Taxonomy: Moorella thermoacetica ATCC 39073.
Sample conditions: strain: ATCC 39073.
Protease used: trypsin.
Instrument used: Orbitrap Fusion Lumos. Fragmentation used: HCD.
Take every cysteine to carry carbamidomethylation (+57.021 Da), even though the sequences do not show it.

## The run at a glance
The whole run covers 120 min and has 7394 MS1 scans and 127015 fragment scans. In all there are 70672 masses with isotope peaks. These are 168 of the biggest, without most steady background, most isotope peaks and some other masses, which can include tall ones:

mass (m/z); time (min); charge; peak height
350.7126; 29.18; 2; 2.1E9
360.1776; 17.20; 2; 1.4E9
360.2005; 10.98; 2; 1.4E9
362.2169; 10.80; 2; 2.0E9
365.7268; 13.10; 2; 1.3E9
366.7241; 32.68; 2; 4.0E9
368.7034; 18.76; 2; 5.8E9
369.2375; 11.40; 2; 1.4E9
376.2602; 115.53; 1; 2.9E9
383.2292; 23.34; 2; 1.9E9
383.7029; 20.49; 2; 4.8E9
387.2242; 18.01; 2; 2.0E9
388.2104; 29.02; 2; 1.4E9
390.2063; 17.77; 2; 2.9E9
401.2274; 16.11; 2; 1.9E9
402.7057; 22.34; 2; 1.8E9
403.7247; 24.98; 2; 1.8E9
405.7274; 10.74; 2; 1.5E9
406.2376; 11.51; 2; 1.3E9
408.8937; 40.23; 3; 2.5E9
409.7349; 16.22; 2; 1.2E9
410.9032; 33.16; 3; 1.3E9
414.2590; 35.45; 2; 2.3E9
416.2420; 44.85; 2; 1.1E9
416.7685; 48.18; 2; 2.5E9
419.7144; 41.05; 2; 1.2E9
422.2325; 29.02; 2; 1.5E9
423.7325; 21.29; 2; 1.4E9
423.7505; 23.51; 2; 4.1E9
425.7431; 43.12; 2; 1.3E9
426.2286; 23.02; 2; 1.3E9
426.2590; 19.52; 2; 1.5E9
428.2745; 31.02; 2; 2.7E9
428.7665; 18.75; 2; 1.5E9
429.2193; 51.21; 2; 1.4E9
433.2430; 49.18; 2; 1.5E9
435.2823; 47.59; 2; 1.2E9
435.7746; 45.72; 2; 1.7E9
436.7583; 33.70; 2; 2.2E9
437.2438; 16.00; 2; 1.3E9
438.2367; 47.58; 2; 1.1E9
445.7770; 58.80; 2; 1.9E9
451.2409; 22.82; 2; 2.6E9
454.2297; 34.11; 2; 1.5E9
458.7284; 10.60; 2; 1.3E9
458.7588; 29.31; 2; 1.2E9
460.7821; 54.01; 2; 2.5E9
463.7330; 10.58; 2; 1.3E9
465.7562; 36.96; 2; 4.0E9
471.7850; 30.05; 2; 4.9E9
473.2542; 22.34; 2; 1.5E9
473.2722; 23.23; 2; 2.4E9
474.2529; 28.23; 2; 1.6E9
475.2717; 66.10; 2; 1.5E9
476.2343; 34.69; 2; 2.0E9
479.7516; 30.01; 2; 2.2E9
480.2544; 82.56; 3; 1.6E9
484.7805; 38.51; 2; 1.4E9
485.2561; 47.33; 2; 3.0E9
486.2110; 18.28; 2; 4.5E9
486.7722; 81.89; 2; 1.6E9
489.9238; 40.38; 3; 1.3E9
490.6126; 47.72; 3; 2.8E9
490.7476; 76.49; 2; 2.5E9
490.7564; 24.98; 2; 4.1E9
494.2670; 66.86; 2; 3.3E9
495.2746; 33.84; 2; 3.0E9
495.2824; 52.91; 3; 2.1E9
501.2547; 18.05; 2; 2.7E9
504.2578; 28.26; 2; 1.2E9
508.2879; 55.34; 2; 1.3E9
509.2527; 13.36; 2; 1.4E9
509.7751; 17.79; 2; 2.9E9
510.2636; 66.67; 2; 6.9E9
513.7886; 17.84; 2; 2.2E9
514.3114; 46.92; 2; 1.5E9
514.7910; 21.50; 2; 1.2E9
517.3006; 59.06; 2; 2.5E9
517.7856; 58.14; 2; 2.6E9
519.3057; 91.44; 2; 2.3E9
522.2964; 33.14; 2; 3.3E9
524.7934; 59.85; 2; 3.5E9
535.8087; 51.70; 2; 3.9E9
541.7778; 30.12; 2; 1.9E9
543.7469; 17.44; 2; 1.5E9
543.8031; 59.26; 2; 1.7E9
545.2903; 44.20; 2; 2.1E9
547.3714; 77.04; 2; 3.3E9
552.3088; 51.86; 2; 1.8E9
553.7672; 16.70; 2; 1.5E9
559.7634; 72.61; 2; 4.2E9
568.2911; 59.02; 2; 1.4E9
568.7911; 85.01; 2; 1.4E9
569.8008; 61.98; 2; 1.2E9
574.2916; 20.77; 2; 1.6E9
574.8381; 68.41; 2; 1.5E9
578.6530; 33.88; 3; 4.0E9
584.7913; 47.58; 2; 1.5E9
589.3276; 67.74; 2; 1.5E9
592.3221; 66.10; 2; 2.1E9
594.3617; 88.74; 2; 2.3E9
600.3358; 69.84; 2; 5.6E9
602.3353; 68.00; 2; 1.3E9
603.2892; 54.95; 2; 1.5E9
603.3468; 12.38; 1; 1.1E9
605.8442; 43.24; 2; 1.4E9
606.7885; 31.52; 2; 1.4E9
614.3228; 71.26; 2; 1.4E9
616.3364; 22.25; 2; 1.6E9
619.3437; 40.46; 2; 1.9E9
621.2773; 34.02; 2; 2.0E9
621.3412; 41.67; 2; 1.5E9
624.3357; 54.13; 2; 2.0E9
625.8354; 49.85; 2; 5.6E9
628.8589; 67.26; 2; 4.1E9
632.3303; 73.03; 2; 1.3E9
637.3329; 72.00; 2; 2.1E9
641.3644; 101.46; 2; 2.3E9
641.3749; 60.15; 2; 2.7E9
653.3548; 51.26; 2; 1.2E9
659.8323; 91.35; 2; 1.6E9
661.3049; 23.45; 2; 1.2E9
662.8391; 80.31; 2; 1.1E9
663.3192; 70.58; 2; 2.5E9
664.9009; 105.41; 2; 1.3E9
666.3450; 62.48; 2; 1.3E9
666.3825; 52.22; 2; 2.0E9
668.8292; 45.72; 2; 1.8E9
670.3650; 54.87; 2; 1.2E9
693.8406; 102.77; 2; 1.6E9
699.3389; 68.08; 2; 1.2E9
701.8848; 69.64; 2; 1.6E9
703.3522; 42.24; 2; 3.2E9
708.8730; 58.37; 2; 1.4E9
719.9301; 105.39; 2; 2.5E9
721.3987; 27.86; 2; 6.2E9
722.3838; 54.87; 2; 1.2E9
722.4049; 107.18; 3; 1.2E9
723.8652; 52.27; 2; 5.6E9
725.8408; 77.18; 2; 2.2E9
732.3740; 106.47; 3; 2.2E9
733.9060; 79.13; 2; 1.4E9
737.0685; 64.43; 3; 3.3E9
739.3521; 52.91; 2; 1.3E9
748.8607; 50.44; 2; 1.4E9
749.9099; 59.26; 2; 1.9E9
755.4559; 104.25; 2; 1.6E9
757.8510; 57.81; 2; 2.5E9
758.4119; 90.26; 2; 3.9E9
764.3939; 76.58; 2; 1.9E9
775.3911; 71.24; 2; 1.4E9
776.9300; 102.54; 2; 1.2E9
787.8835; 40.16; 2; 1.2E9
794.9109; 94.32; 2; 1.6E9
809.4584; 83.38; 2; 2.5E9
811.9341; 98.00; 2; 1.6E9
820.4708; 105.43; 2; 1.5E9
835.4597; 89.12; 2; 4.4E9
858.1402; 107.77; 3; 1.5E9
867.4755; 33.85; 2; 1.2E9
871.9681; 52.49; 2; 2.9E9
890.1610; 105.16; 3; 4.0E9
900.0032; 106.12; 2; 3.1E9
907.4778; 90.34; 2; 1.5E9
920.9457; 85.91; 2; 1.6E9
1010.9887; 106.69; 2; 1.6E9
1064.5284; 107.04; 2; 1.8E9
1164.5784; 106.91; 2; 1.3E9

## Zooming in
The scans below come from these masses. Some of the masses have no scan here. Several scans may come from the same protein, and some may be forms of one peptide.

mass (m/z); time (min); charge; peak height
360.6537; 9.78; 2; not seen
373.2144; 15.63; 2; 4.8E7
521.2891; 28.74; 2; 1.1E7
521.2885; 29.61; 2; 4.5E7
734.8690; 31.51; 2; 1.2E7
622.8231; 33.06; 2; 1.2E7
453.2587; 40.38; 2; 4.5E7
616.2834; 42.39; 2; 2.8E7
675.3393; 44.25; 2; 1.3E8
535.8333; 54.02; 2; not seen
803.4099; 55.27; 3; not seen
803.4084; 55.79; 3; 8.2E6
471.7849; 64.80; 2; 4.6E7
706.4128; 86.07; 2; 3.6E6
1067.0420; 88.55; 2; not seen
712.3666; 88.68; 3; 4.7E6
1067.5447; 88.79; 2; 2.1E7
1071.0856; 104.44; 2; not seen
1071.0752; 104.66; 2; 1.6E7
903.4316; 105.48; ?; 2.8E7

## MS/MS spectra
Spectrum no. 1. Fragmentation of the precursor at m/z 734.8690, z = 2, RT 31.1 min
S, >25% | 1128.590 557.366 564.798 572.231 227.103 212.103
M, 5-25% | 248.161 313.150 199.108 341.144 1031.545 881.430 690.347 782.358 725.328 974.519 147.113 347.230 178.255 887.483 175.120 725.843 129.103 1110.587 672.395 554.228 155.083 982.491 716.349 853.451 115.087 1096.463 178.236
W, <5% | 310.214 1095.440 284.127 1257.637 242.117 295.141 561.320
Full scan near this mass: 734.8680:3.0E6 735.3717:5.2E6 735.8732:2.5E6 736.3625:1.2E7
Best match: GGPEPGSSQDPLVTK - high
Source protein: Copper amine oxidase-like protein (Moth_2367, Q2RFZ0)
Labelled peaks: {"y(1)-18": 129.103, "y(1)": 147.113, "internal GP": 155.083, "internal PE-28": 199.108, "b(3)": 212.103, "internal PE": 227.103, "y(2)": 248.161, "internal GPE": 284.127, "internal PLV": 310.214, "a(4)": 313.150, "b(4)": 341.144, "y(3)": 347.230, "y(5)": 557.366, "y(11)^2": 564.798, "internal PGSSQD": 572.231, "y(6)": 672.395, "y(8)": 887.483, "y(9)": 974.519, "y(10)": 1031.545, "y(11)-18": 1110.587, "y(11)": 1128.590, "y(12)": 1257.637}

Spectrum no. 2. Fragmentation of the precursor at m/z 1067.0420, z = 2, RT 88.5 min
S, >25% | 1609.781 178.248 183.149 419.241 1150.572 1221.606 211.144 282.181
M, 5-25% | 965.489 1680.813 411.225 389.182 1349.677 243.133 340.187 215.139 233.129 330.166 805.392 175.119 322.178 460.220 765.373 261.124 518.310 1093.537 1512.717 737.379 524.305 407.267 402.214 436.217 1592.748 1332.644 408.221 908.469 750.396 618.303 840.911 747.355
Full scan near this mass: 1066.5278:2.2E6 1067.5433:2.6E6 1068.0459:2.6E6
Best match: ELPIAPYQAGQGGTTMVPFR - high
Source protein: Copper amine oxidase-like protein (Moth_2367, Q2RFZ0)
Labelled peaks: {"y(1)": 175.119, "internal LP-28": 183.149, "internal LP": 211.144, "a(2)": 215.139, "internal PY-28": 233.129, "b(2)": 243.133, "internal PY": 261.124, "internal PIA": 282.181, "b(3)-18": 322.178, "b(3)": 340.187, "internal PYQ": 389.182, "y(3)-17": 402.214, "y(3)": 419.241, "internal APYQ": 460.220, "y(4)": 518.310, "b(5)": 524.305, "y(6)": 750.396, "y(15)^2": 805.392, "y(16)^2": 840.911, "y(8)": 908.469, "y(9)": 965.489, "y(10)": 1093.537, "y(11)": 1150.572, "y(12)": 1221.606, "y(13)-17": 1332.644, "y(13)": 1349.677, "y(14)": 1512.717, "y(15)-17": 1592.748, "y(15)": 1609.781, "y(16)": 1680.813}

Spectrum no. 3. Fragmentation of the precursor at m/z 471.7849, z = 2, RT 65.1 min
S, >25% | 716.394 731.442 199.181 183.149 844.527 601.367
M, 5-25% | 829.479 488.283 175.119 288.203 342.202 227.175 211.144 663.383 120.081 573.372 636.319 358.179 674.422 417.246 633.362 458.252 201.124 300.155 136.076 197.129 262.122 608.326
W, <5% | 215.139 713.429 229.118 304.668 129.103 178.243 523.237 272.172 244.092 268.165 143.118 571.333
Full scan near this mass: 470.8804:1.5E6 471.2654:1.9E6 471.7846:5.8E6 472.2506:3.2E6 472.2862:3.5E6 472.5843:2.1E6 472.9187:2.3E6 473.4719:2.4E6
Best match: LLDLALER - high
Source protein: Protein serine/threonine phosphatase (Moth_0909, Q2RK13)
Labelled peaks: {"y(1)": 175.119, "a(2)": 199.181, "internal LD-28": 201.124, "b(2)": 227.175, "internal LD": 229.118, "internal DLA": 300.155, "b(3)": 342.202, "y(3)": 417.246, "y(4)": 488.283, "y(5)": 601.367, "y(6)": 716.394, "y(7)": 829.479}

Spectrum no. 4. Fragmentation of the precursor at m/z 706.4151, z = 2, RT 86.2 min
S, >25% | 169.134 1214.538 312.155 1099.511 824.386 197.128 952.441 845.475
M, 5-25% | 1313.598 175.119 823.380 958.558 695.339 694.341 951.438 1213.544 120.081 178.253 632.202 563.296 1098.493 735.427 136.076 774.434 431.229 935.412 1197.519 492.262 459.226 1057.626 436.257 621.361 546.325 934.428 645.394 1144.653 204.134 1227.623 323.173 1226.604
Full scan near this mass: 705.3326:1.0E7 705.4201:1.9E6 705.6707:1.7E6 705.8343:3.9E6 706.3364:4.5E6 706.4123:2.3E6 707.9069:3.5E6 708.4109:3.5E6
Best match: IGPSVLAEVTQIGK - fairly high
Source protein: MOSC (Moth_2133, Q2RGL4)
Labelled peaks: {"y(2)": 204.134, "b(5)-18": 436.257, "y(5)": 546.325, "y(12)^2": 621.361, "y(6)": 645.394, "y(7)": 774.434, "y(8)": 845.475, "y(9)": 958.558, "y(10)": 1057.626, "y(11)": 1144.653}

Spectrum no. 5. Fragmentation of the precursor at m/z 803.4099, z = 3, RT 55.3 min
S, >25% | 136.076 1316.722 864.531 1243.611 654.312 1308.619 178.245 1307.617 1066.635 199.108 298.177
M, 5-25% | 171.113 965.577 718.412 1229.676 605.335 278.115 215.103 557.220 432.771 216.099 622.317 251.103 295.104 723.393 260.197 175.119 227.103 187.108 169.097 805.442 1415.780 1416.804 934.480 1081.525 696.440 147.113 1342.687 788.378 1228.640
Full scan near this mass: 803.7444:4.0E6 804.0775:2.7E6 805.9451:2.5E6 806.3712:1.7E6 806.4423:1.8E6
Best match: VDYNANTNTVSYTTPAHSVILK - fairly high
Source protein: Copper amine oxidase-like protein (Moth_2367, Q2RFZ0)
Labelled peaks: {"Imm-Y": 136.076, "y(1)": 147.113, "a(2)": 187.108, "b(2)": 215.103, "y(2)": 260.197, "y(8)^2": 432.771, "y(6)": 696.440, "y(8)": 864.531, "y(9)": 965.577, "y(10)": 1066.635, "y(12)": 1316.722, "y(13)": 1415.780}
Another precursor seems to contribute: TPVPEM[Oxidation]ESLTELSR (2+), giving y(1) 175.119, b(2) 199.108, b(3) 298.177, y(6) 718.412, y(7) 805.442, y(8) 934.480, y(9) 1081.525, y(11) 1307.617

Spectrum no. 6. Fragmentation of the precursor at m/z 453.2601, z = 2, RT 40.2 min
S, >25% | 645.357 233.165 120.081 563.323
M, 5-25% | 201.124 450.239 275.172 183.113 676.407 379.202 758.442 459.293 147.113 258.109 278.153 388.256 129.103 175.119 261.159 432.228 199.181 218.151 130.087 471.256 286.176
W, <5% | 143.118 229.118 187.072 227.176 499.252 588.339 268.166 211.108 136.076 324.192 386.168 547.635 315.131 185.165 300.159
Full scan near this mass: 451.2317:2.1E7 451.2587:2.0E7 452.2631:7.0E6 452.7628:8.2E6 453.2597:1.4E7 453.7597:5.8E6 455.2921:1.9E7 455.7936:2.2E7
Best match: FIGEALGAK - high
Source protein: Copper amine oxidase-like protein (Moth_2367, Q2RFZ0)
Labelled peaks: {"Imm-F": 120.081, "y(1)-18": 129.103, "y(1)-17": 130.087, "y(1)": 147.113, "internal GE": 187.072, "y(2)-17": 201.124, "y(2)": 218.151, "a(2)": 233.165, "internal GEA": 258.109, "b(2)": 261.159, "y(3)": 275.172, "y(4)": 388.256, "y(5)": 459.293, "y(6)": 588.339, "y(7)": 645.357, "y(8)": 758.442}
Another precursor seems to contribute: EVILATMK (2+), giving b(2) 229.118, y(2) 278.153, y(3) 379.202, y(4) 450.239, y(5) 563.323, y(6) 676.407

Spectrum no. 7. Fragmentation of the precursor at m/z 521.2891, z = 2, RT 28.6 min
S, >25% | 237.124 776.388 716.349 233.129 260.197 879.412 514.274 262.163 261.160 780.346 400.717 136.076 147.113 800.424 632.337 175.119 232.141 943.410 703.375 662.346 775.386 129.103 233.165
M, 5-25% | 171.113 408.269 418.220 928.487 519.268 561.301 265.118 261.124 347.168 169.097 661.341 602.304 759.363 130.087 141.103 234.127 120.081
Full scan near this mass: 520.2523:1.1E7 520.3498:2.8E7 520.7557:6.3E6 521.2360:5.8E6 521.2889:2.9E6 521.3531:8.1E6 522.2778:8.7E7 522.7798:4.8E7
Best match: IGAPAATIDGR - high
Source protein: Copper amine oxidase-like protein (Moth_2367, Q2RFZ0)
Labelled peaks: {"b(2)": 171.113, "y(1)": 175.119, "y(2)": 232.141, "y(3)": 347.168, "y(8)^2": 400.717, "y(5)": 561.301, "y(6)": 632.337, "y(7)": 703.375, "y(8)": 800.424, "y(10)": 928.487}

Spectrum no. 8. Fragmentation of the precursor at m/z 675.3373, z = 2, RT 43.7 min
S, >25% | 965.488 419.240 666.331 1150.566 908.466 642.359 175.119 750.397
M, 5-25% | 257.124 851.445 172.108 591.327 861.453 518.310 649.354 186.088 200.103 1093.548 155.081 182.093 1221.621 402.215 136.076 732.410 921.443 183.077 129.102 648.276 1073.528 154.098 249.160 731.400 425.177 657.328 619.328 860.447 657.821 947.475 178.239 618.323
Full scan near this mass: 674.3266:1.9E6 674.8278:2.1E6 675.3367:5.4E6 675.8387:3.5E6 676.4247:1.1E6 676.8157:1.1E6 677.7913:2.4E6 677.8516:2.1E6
Compared with scan 2, the neutral mass is about 783.41 Da lighter. The peaks in common include scan 2's y(1), y(3), y(4), y(6), y(8), y(9), y(10) and y(11).
Best match: QAGQGGTTMVPFR - high
Source protein: Copper amine oxidase-like protein (Moth_2367, Q2RFZ0)
Labelled peaks: {"a(2)": 172.108, "y(1)": 175.119, "b(2)-18": 182.093, "b(2)-17": 183.077, "internal GQ": 186.088, "b(2)": 200.103, "b(3)": 257.124, "y(3)-17": 402.215, "y(3)": 419.240, "b(5)-17": 425.177, "y(4)": 518.310, "y(5)": 649.354, "precursor-18^2": 666.331, "y(6)": 750.397, "y(7)": 851.445, "y(8)": 908.466, "y(9)-18": 947.475, "y(9)": 965.488, "y(10)": 1093.548, "y(11)": 1150.566}

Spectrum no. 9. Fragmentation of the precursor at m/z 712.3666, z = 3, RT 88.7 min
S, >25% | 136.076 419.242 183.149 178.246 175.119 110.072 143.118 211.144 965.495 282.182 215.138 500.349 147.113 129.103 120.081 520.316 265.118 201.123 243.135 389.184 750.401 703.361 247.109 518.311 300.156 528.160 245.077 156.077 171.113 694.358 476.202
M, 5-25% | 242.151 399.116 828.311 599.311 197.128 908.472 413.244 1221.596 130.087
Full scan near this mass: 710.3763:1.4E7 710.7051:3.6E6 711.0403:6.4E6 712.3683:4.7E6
Best match: ELPIAPYQAGQGGTTMVPFR picked at isotope +2 - fairly high
Source protein: Copper amine oxidase-like protein (Moth_2367, Q2RFZ0)
Labelled peaks: {"Imm-F": 120.081, "Imm-Y": 136.076, "y(1)": 175.119, "a(2)": 215.138, "b(2)": 243.135, "internal PIA": 282.182, "internal PYQ": 389.184, "y(3)": 419.242, "y(4)": 518.311, "y(6)": 750.401, "y(8)": 908.472, "y(9)": 965.495, "y(12)": 1221.596}

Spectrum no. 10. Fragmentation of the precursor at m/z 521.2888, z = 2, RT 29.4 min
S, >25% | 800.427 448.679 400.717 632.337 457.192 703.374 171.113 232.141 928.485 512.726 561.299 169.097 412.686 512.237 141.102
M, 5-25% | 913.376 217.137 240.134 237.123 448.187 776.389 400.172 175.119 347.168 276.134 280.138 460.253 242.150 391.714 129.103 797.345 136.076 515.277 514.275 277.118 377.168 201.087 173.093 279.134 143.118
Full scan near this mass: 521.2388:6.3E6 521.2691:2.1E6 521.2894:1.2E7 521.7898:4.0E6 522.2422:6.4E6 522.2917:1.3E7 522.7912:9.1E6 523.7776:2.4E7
The same precursor as scan 7. Recurring here: scan 7's y(2), y(3), y(5), y(6), y(7), y(8), y(8)^2 and y(10).
Best match: IGAPAATIDGR - high
Source protein: Copper amine oxidase-like protein (Moth_2367, Q2RFZ0)
Labelled peaks: {"internal AP-28": 141.102, "a(2)": 143.118, "internal AP": 169.097, "b(2)": 171.113, "internal AT": 173.093, "y(1)": 175.119, "y(2)": 232.141, "internal APA": 240.134, "b(3)": 242.150, "y(3)": 347.168, "y(8)-18^2": 391.714, "y(8)^2": 400.717, "y(4)": 460.253, "y(5)": 561.299, "y(6)": 632.337, "y(7)": 703.374, "y(8)": 800.427, "y(10)": 928.485}

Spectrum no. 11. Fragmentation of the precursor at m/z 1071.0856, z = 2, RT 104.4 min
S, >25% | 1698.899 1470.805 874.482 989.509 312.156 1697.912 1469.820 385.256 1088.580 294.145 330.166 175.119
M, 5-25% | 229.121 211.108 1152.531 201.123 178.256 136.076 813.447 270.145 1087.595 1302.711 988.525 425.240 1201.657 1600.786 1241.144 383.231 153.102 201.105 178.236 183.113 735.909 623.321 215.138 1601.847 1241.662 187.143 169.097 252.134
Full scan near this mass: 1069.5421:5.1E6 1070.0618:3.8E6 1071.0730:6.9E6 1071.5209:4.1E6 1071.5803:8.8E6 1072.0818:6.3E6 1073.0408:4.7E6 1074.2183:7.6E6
Best match: EVTLPMPATLVN[Deamidated]GTTMVPLR - fairly high
Source protein: Copper amine oxidase-like protein (Moth_2367, Q2RFZ0)
Labelled peaks: {"internal PA": 169.097, "y(1)": 175.119, "internal TL-28": 187.143, "a(2)": 201.123, "b(2)-18": 211.108, "internal TL": 215.138, "b(2)": 229.121, "internal PAT-18": 252.134, "internal PAT": 270.145, "b(3)-18": 312.156, "b(3)": 330.166, "internal PATL": 383.231, "y(3)": 385.256, "b(4)-18": 425.240, "y(14)^2": 735.909, "y(8)": 874.482, "y(9)": 989.509, "y(10)": 1088.580, "y(11)": 1201.657, "y(12)": 1302.711, "y(14)": 1470.805, "y(15)": 1601.847, "y(16)": 1698.899}

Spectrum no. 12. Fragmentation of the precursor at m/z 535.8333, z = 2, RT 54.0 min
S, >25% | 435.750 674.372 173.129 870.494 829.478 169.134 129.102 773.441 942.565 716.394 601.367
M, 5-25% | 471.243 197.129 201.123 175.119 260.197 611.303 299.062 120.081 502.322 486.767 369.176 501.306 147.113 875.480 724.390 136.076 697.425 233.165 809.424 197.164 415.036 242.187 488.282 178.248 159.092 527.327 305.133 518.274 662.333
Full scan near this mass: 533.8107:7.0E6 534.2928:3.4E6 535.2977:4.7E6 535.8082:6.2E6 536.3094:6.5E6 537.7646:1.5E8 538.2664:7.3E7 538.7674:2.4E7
Against scan 3, this peptide measures about 128.10 Da heavier. The peaks in common include scan 3's y(1), y(4), y(5), y(6) and y(7).
Best match: KLLDLALER - high
Source protein: Protein serine/threonine phosphatase (Moth_0909, Q2RK13)
Labelled peaks: {"y(1)": 175.119, "b(2)": 242.187, "y(4)": 488.282, "y(5)": 601.367, "y(6)": 716.394, "y(7)": 829.478, "y(8)": 942.565}
Another precursor seems to contribute: TVPVGDLELK (2+), giving y(1) 147.113, b(2) 201.123, y(2) 260.197, y(4) 502.322, y(6) 674.372, y(7) 773.441, y(8) 870.494

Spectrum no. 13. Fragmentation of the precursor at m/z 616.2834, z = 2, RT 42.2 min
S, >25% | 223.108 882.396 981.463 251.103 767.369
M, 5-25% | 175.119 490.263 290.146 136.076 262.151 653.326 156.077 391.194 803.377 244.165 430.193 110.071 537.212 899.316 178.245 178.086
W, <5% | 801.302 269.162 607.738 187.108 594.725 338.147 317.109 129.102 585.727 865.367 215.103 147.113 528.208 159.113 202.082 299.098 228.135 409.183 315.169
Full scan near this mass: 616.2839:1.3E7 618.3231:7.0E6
Best match: SYVDNYVESR - high
Source protein: Copper amine oxidase-like protein (Moth_2367, Q2RFZ0)
Labelled peaks: {"Imm-Y": 136.076, "y(1)": 175.119, "internal VD-28": 187.108, "internal VD": 215.103, "a(2)": 223.108, "b(2)": 251.103, "y(2)": 262.151, "y(3)": 391.194, "y(4)": 490.263, "y(5)": 653.326, "y(6)": 767.369, "y(7)-17": 865.367, "y(7)": 882.396, "y(8)": 981.463}

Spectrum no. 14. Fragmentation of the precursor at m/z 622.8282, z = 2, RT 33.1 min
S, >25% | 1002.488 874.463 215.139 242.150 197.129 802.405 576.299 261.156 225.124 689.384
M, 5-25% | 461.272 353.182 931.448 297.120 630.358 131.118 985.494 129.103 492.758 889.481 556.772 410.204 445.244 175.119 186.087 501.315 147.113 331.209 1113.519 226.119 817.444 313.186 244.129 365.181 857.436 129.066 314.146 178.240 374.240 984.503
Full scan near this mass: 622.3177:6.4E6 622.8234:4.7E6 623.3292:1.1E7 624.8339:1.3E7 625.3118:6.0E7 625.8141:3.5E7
Best match: ELQGQIDSINK - high
Source protein: Copper amine oxidase-like protein (Moth_2367, Q2RFZ0)
Labelled peaks: {"y(1)-18": 129.103, "y(1)": 147.113, "internal QG": 186.087, "a(2)": 215.139, "b(2)-18": 225.124, "y(2)-17": 244.129, "y(2)": 261.156, "internal QGQ": 314.146, "b(3)-18": 353.182, "y(3)": 374.240, "b(4)-18": 410.204, "y(4)": 461.272, "y(9)-18^2": 492.758, "y(5)": 576.299, "y(6)": 689.384, "y(7)": 817.444, "y(8)-17": 857.436, "y(8)": 874.463, "b(9)": 984.503, "y(9)-17": 985.494}
Another precursor seems to contribute: IQAEGDEAVGVR (2+), giving y(1) 175.119, b(2) 242.150, b(3) 313.186, y(3) 331.209, y(5) 501.315, y(6) 630.358, y(8) 802.405, y(9) 931.448, y(10) 1002.488

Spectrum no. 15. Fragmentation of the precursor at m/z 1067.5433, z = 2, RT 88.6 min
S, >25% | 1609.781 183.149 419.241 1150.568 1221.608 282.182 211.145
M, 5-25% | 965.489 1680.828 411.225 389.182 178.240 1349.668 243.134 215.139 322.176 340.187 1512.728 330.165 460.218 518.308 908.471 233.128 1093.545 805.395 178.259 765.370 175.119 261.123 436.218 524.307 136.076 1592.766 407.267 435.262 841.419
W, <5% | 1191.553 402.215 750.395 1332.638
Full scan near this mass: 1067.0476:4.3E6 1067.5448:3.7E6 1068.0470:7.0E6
Best match: ELPIAPYQAGQGGTTMVPFR picked at isotope +1 - high
Source protein: Copper amine oxidase-like protein (Moth_2367, Q2RFZ0)
Labelled peaks: {"Imm-Y": 136.076, "y(1)": 175.119, "internal LP-28": 183.149, "internal LP": 211.145, "a(2)": 215.139, "internal PY-28": 233.128, "b(2)": 243.134, "internal PY": 261.123, "internal PIA": 282.182, "b(3)-18": 322.176, "b(3)": 340.187, "internal PYQ": 389.182, "y(3)-17": 402.215, "y(3)": 419.241, "b(4)-18": 435.262, "internal APYQ": 460.218, "y(4)": 518.308, "b(5)": 524.307, "y(6)": 750.395, "y(15)^2": 805.395, "y(8)": 908.471, "y(9)": 965.489, "y(10)": 1093.545, "y(11)": 1150.568, "y(12)": 1221.608, "y(13)-17": 1332.638, "y(13)": 1349.668, "y(14)": 1512.728, "y(15)-17": 1592.766, "y(15)": 1609.781, "y(16)": 1680.828}

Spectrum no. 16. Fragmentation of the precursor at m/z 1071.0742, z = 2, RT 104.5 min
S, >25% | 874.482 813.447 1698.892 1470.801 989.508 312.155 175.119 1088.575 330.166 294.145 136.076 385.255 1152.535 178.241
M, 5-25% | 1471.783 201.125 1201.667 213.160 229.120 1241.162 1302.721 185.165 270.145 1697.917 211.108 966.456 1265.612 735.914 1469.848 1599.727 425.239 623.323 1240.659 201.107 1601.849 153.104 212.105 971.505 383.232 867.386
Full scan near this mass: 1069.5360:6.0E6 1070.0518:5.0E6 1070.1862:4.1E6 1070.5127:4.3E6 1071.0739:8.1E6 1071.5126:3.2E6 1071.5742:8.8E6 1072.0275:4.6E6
The same precursor as scan 11 and at about the same time. Shared peaks include that scan's y(9), y(10), y(11), y(12), y(14), y(14)^2, y(15) and y(16).
Best match: EVTLPMPATLVN[Deamidated]GTTMVPLR - high
Source protein: Copper amine oxidase-like protein (Moth_2367, Q2RFZ0)
Labelled peaks: {"y(1)": 175.119, "internal LV-28": 185.165, "a(2)": 201.125, "b(2)-18": 211.108, "internal LV": 213.160, "b(2)": 229.120, "internal PAT": 270.145, "b(3)-18": 312.155, "b(3)": 330.166, "internal PATL": 383.232, "y(3)": 385.255, "b(4)-18": 425.239, "y(14)^2": 735.914, "y(8)": 874.482, "y(9)-18": 971.505, "y(9)": 989.508, "y(10)": 1088.575, "y(11)": 1201.667, "y(12)": 1302.721, "y(14)": 1470.801, "y(15)": 1601.849, "y(16)": 1698.892}

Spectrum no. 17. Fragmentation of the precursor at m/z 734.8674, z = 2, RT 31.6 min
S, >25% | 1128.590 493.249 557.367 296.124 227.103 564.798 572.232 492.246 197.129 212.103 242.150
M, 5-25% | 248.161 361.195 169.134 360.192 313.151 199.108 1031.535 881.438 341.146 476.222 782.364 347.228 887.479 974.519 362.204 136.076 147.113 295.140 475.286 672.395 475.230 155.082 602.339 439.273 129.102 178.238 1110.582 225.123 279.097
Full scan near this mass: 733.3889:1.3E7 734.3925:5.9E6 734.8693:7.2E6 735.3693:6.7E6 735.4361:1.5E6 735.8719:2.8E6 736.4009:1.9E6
The same precursor as scan 1 and at about the same time. Recurring here: that scan's y(3), y(5), y(6), y(8), y(9), y(10), y(11) and y(11)^2.
Best match: GGPEPGSSQDPLVTK - high
Source protein: Copper amine oxidase-like protein (Moth_2367, Q2RFZ0)
Labelled peaks: {"y(1)-18": 129.102, "y(1)": 147.113, "b(3)": 212.103, "y(2)": 248.161, "a(4)": 313.151, "b(4)": 341.146, "y(3)": 347.228, "y(5)": 557.367, "y(11)^2": 564.798, "internal PGSSQD": 572.232, "y(6)": 672.395, "y(8)": 887.479, "y(9)": 974.519, "y(10)": 1031.535, "y(11)-18": 1110.582, "y(11)": 1128.590}

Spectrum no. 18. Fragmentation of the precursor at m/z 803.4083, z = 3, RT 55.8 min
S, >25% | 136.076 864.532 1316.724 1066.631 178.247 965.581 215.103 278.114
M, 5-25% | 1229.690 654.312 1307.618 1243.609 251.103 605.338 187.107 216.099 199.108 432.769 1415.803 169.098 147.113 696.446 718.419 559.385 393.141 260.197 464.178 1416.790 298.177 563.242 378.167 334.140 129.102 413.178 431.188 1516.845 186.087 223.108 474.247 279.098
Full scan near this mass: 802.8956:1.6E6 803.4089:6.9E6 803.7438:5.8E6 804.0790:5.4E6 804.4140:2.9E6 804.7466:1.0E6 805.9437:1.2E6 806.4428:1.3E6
Same precursor as scan 5. Recurring here: that scan's y(2), y(6), y(8), y(8)^2, y(9), y(10), y(12) and y(13).
Best match: VDYNANTNTVSYTTPAHSVILK - high
Source protein: Copper amine oxidase-like protein (Moth_2367, Q2RFZ0)
Labelled peaks: {"y(1)-18": 129.102, "Imm-Y": 136.076, "y(1)": 147.113, "internal PA": 169.098, "internal NA": 186.087, "a(2)": 187.107, "internal TP": 199.108, "b(2)": 215.103, "internal NT": 216.099, "internal SY-28": 223.108, "internal SY": 251.103, "y(2)": 260.197, "internal YN": 278.114, "internal DY": 279.098, "b(3)": 378.167, "internal DYN": 393.141, "internal NTNT": 431.188, "y(8)^2": 432.769, "internal DYNA": 464.178, "y(5)": 559.385, "b(5)": 563.242, "internal PAHSVI": 605.338, "y(6)": 696.446, "y(8)": 864.532, "y(9)": 965.581, "y(10)": 1066.631, "y(11)": 1229.690, "y(12)": 1316.724, "y(13)": 1415.803, "y(14)": 1516.845}

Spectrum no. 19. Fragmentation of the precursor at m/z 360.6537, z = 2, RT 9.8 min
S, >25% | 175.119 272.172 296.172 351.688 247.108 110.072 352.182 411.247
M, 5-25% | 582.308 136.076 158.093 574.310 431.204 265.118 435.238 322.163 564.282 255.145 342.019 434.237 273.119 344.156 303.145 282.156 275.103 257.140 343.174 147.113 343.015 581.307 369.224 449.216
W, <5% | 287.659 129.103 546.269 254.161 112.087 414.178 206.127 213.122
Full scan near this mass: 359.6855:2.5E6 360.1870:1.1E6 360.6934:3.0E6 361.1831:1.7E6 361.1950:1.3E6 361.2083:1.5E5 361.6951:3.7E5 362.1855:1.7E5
Best match: unassigned

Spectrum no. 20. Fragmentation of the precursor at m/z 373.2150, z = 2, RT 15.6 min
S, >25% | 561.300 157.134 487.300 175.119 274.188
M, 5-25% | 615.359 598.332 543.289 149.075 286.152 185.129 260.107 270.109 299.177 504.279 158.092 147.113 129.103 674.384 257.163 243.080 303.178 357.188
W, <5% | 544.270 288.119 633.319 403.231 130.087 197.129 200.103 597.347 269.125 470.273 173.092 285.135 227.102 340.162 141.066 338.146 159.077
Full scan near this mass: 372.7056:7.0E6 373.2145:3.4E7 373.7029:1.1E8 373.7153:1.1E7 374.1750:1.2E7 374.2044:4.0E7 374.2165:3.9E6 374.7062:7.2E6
Best match: ALGTEVR - high
Source protein: Protein serine/threonine phosphatase (Moth_0909, Q2RK13)
Labelled peaks: {"internal GT-18": 141.066, "a(2)": 157.134, "y(1)-17": 158.092, "internal GT": 159.077, "y(1)": 175.119, "b(2)": 185.129, "y(2)-17": 257.163, "internal GTE-18": 270.109, "y(2)": 274.188, "internal GTE": 288.119, "y(3)": 403.231, "y(4)": 504.279, "y(5)-18": 543.289, "y(5)-17": 544.270, "y(5)": 561.300, "y(6)": 674.384}

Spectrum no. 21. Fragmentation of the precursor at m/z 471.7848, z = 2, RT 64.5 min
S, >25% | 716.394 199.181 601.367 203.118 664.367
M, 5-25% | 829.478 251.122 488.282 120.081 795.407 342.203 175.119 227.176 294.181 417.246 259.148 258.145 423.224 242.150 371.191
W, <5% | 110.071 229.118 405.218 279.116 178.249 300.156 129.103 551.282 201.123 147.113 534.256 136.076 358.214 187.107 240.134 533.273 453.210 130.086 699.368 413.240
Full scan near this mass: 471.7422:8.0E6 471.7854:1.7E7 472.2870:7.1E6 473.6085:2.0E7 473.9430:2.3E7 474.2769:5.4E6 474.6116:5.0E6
The same precursor as scan 3. Shared peaks include that scan's b(2), b(3), y(1), y(3), y(4), y(5), y(6) and y(7).
Best match: LLDLALER - high
Source protein: Protein serine/threonine phosphatase (Moth_0909, Q2RK13)
Labelled peaks: {"y(1)": 175.119, "a(2)": 199.181, "internal LD-28": 201.123, "b(2)": 227.176, "internal LD": 229.118, "internal DLA": 300.156, "b(3)": 342.203, "internal LDLA": 413.240, "y(3)": 417.246, "y(4)": 488.282, "y(5)": 601.367, "y(6)-17": 699.368, "y(6)": 716.394, "y(7)": 829.478}
Another precursor seems to contribute: FMLQEFK (2+), giving y(1) 147.113, b(2) 279.116, y(2) 294.181, y(3) 423.224, y(4) 551.282, y(5) 664.367, y(6) 795.407

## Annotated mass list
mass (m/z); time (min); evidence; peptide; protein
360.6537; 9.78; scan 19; unknown; -
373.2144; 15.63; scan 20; ALGTEVR; Protein serine/threonine phosphatase (Q2RK13)
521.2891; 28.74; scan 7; IGAPAATIDGR; Copper amine oxidase-like protein (Q2RFZ0)
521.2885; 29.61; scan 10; IGAPAATIDGR; Copper amine oxidase-like protein (Q2RFZ0)
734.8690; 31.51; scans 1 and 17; GGPEPGSSQDPLVTK; Copper amine oxidase-like protein (Q2RFZ0)
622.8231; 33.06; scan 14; ELQGQIDSINK; Copper amine oxidase-like protein (Q2RFZ0)
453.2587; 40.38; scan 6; FIGEALGAK; Copper amine oxidase-like protein (Q2RFZ0)
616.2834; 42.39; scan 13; SYVDNYVESR; Copper amine oxidase-like protein (Q2RFZ0)
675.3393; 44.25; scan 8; QAGQGGTTMVPFR; Copper amine oxidase-like protein (Q2RFZ0)
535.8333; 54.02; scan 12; KLLDLALER; Protein serine/threonine phosphatase (Q2RK13)
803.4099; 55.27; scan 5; VDYNANTNTVSYTTPAHSVILK; Copper amine oxidase-like protein (Q2RFZ0)
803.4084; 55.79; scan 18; VDYNANTNTVSYTTPAHSVILK; Copper amine oxidase-like protein (Q2RFZ0)
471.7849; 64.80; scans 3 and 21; LLDLALER; Protein serine/threonine phosphatase (Q2RK13)
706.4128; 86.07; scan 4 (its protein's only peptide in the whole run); IGPSVLAEVTQIGK; MOSC (Q2RGL4) (rests on one peptide)
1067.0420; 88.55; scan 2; ELPIAPYQAGQGGTTMVPFR; Copper amine oxidase-like protein (Q2RFZ0)
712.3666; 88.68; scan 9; ELPIAPYQAGQGGTTMVPFR picked at isotope +2; Copper amine oxidase-like protein (Q2RFZ0)
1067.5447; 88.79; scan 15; ELPIAPYQAGQGGTTMVPFR picked at isotope +1; Copper amine oxidase-like protein (Q2RFZ0)
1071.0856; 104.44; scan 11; EVTLPMPATLVN[Deamidated]GTTMVPLR; Copper amine oxidase-like protein (Q2RFZ0)
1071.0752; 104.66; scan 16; EVTLPMPATLVN[Deamidated]GTTMVPLR; Copper amine oxidase-like protein (Q2RFZ0)
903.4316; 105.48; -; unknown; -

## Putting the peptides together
- Scans 1, 2, 5, 6, 7, 8, 9, 10, 11, 13, 14, 15, 16, 17 and 18: 9 peptides of Copper amine oxidase-like protein (Moth_2367, Q2RFZ0). These scans cover residues 73-97, 100-110 and 145-226 of its 249 residues.
- Scans 3, 12, 20 and 21: 3 peptides of Protein serine/threonine phosphatase (Moth_0909, Q2RK13). These scans cover residues 160-166 and 214-222 of its 236 residues.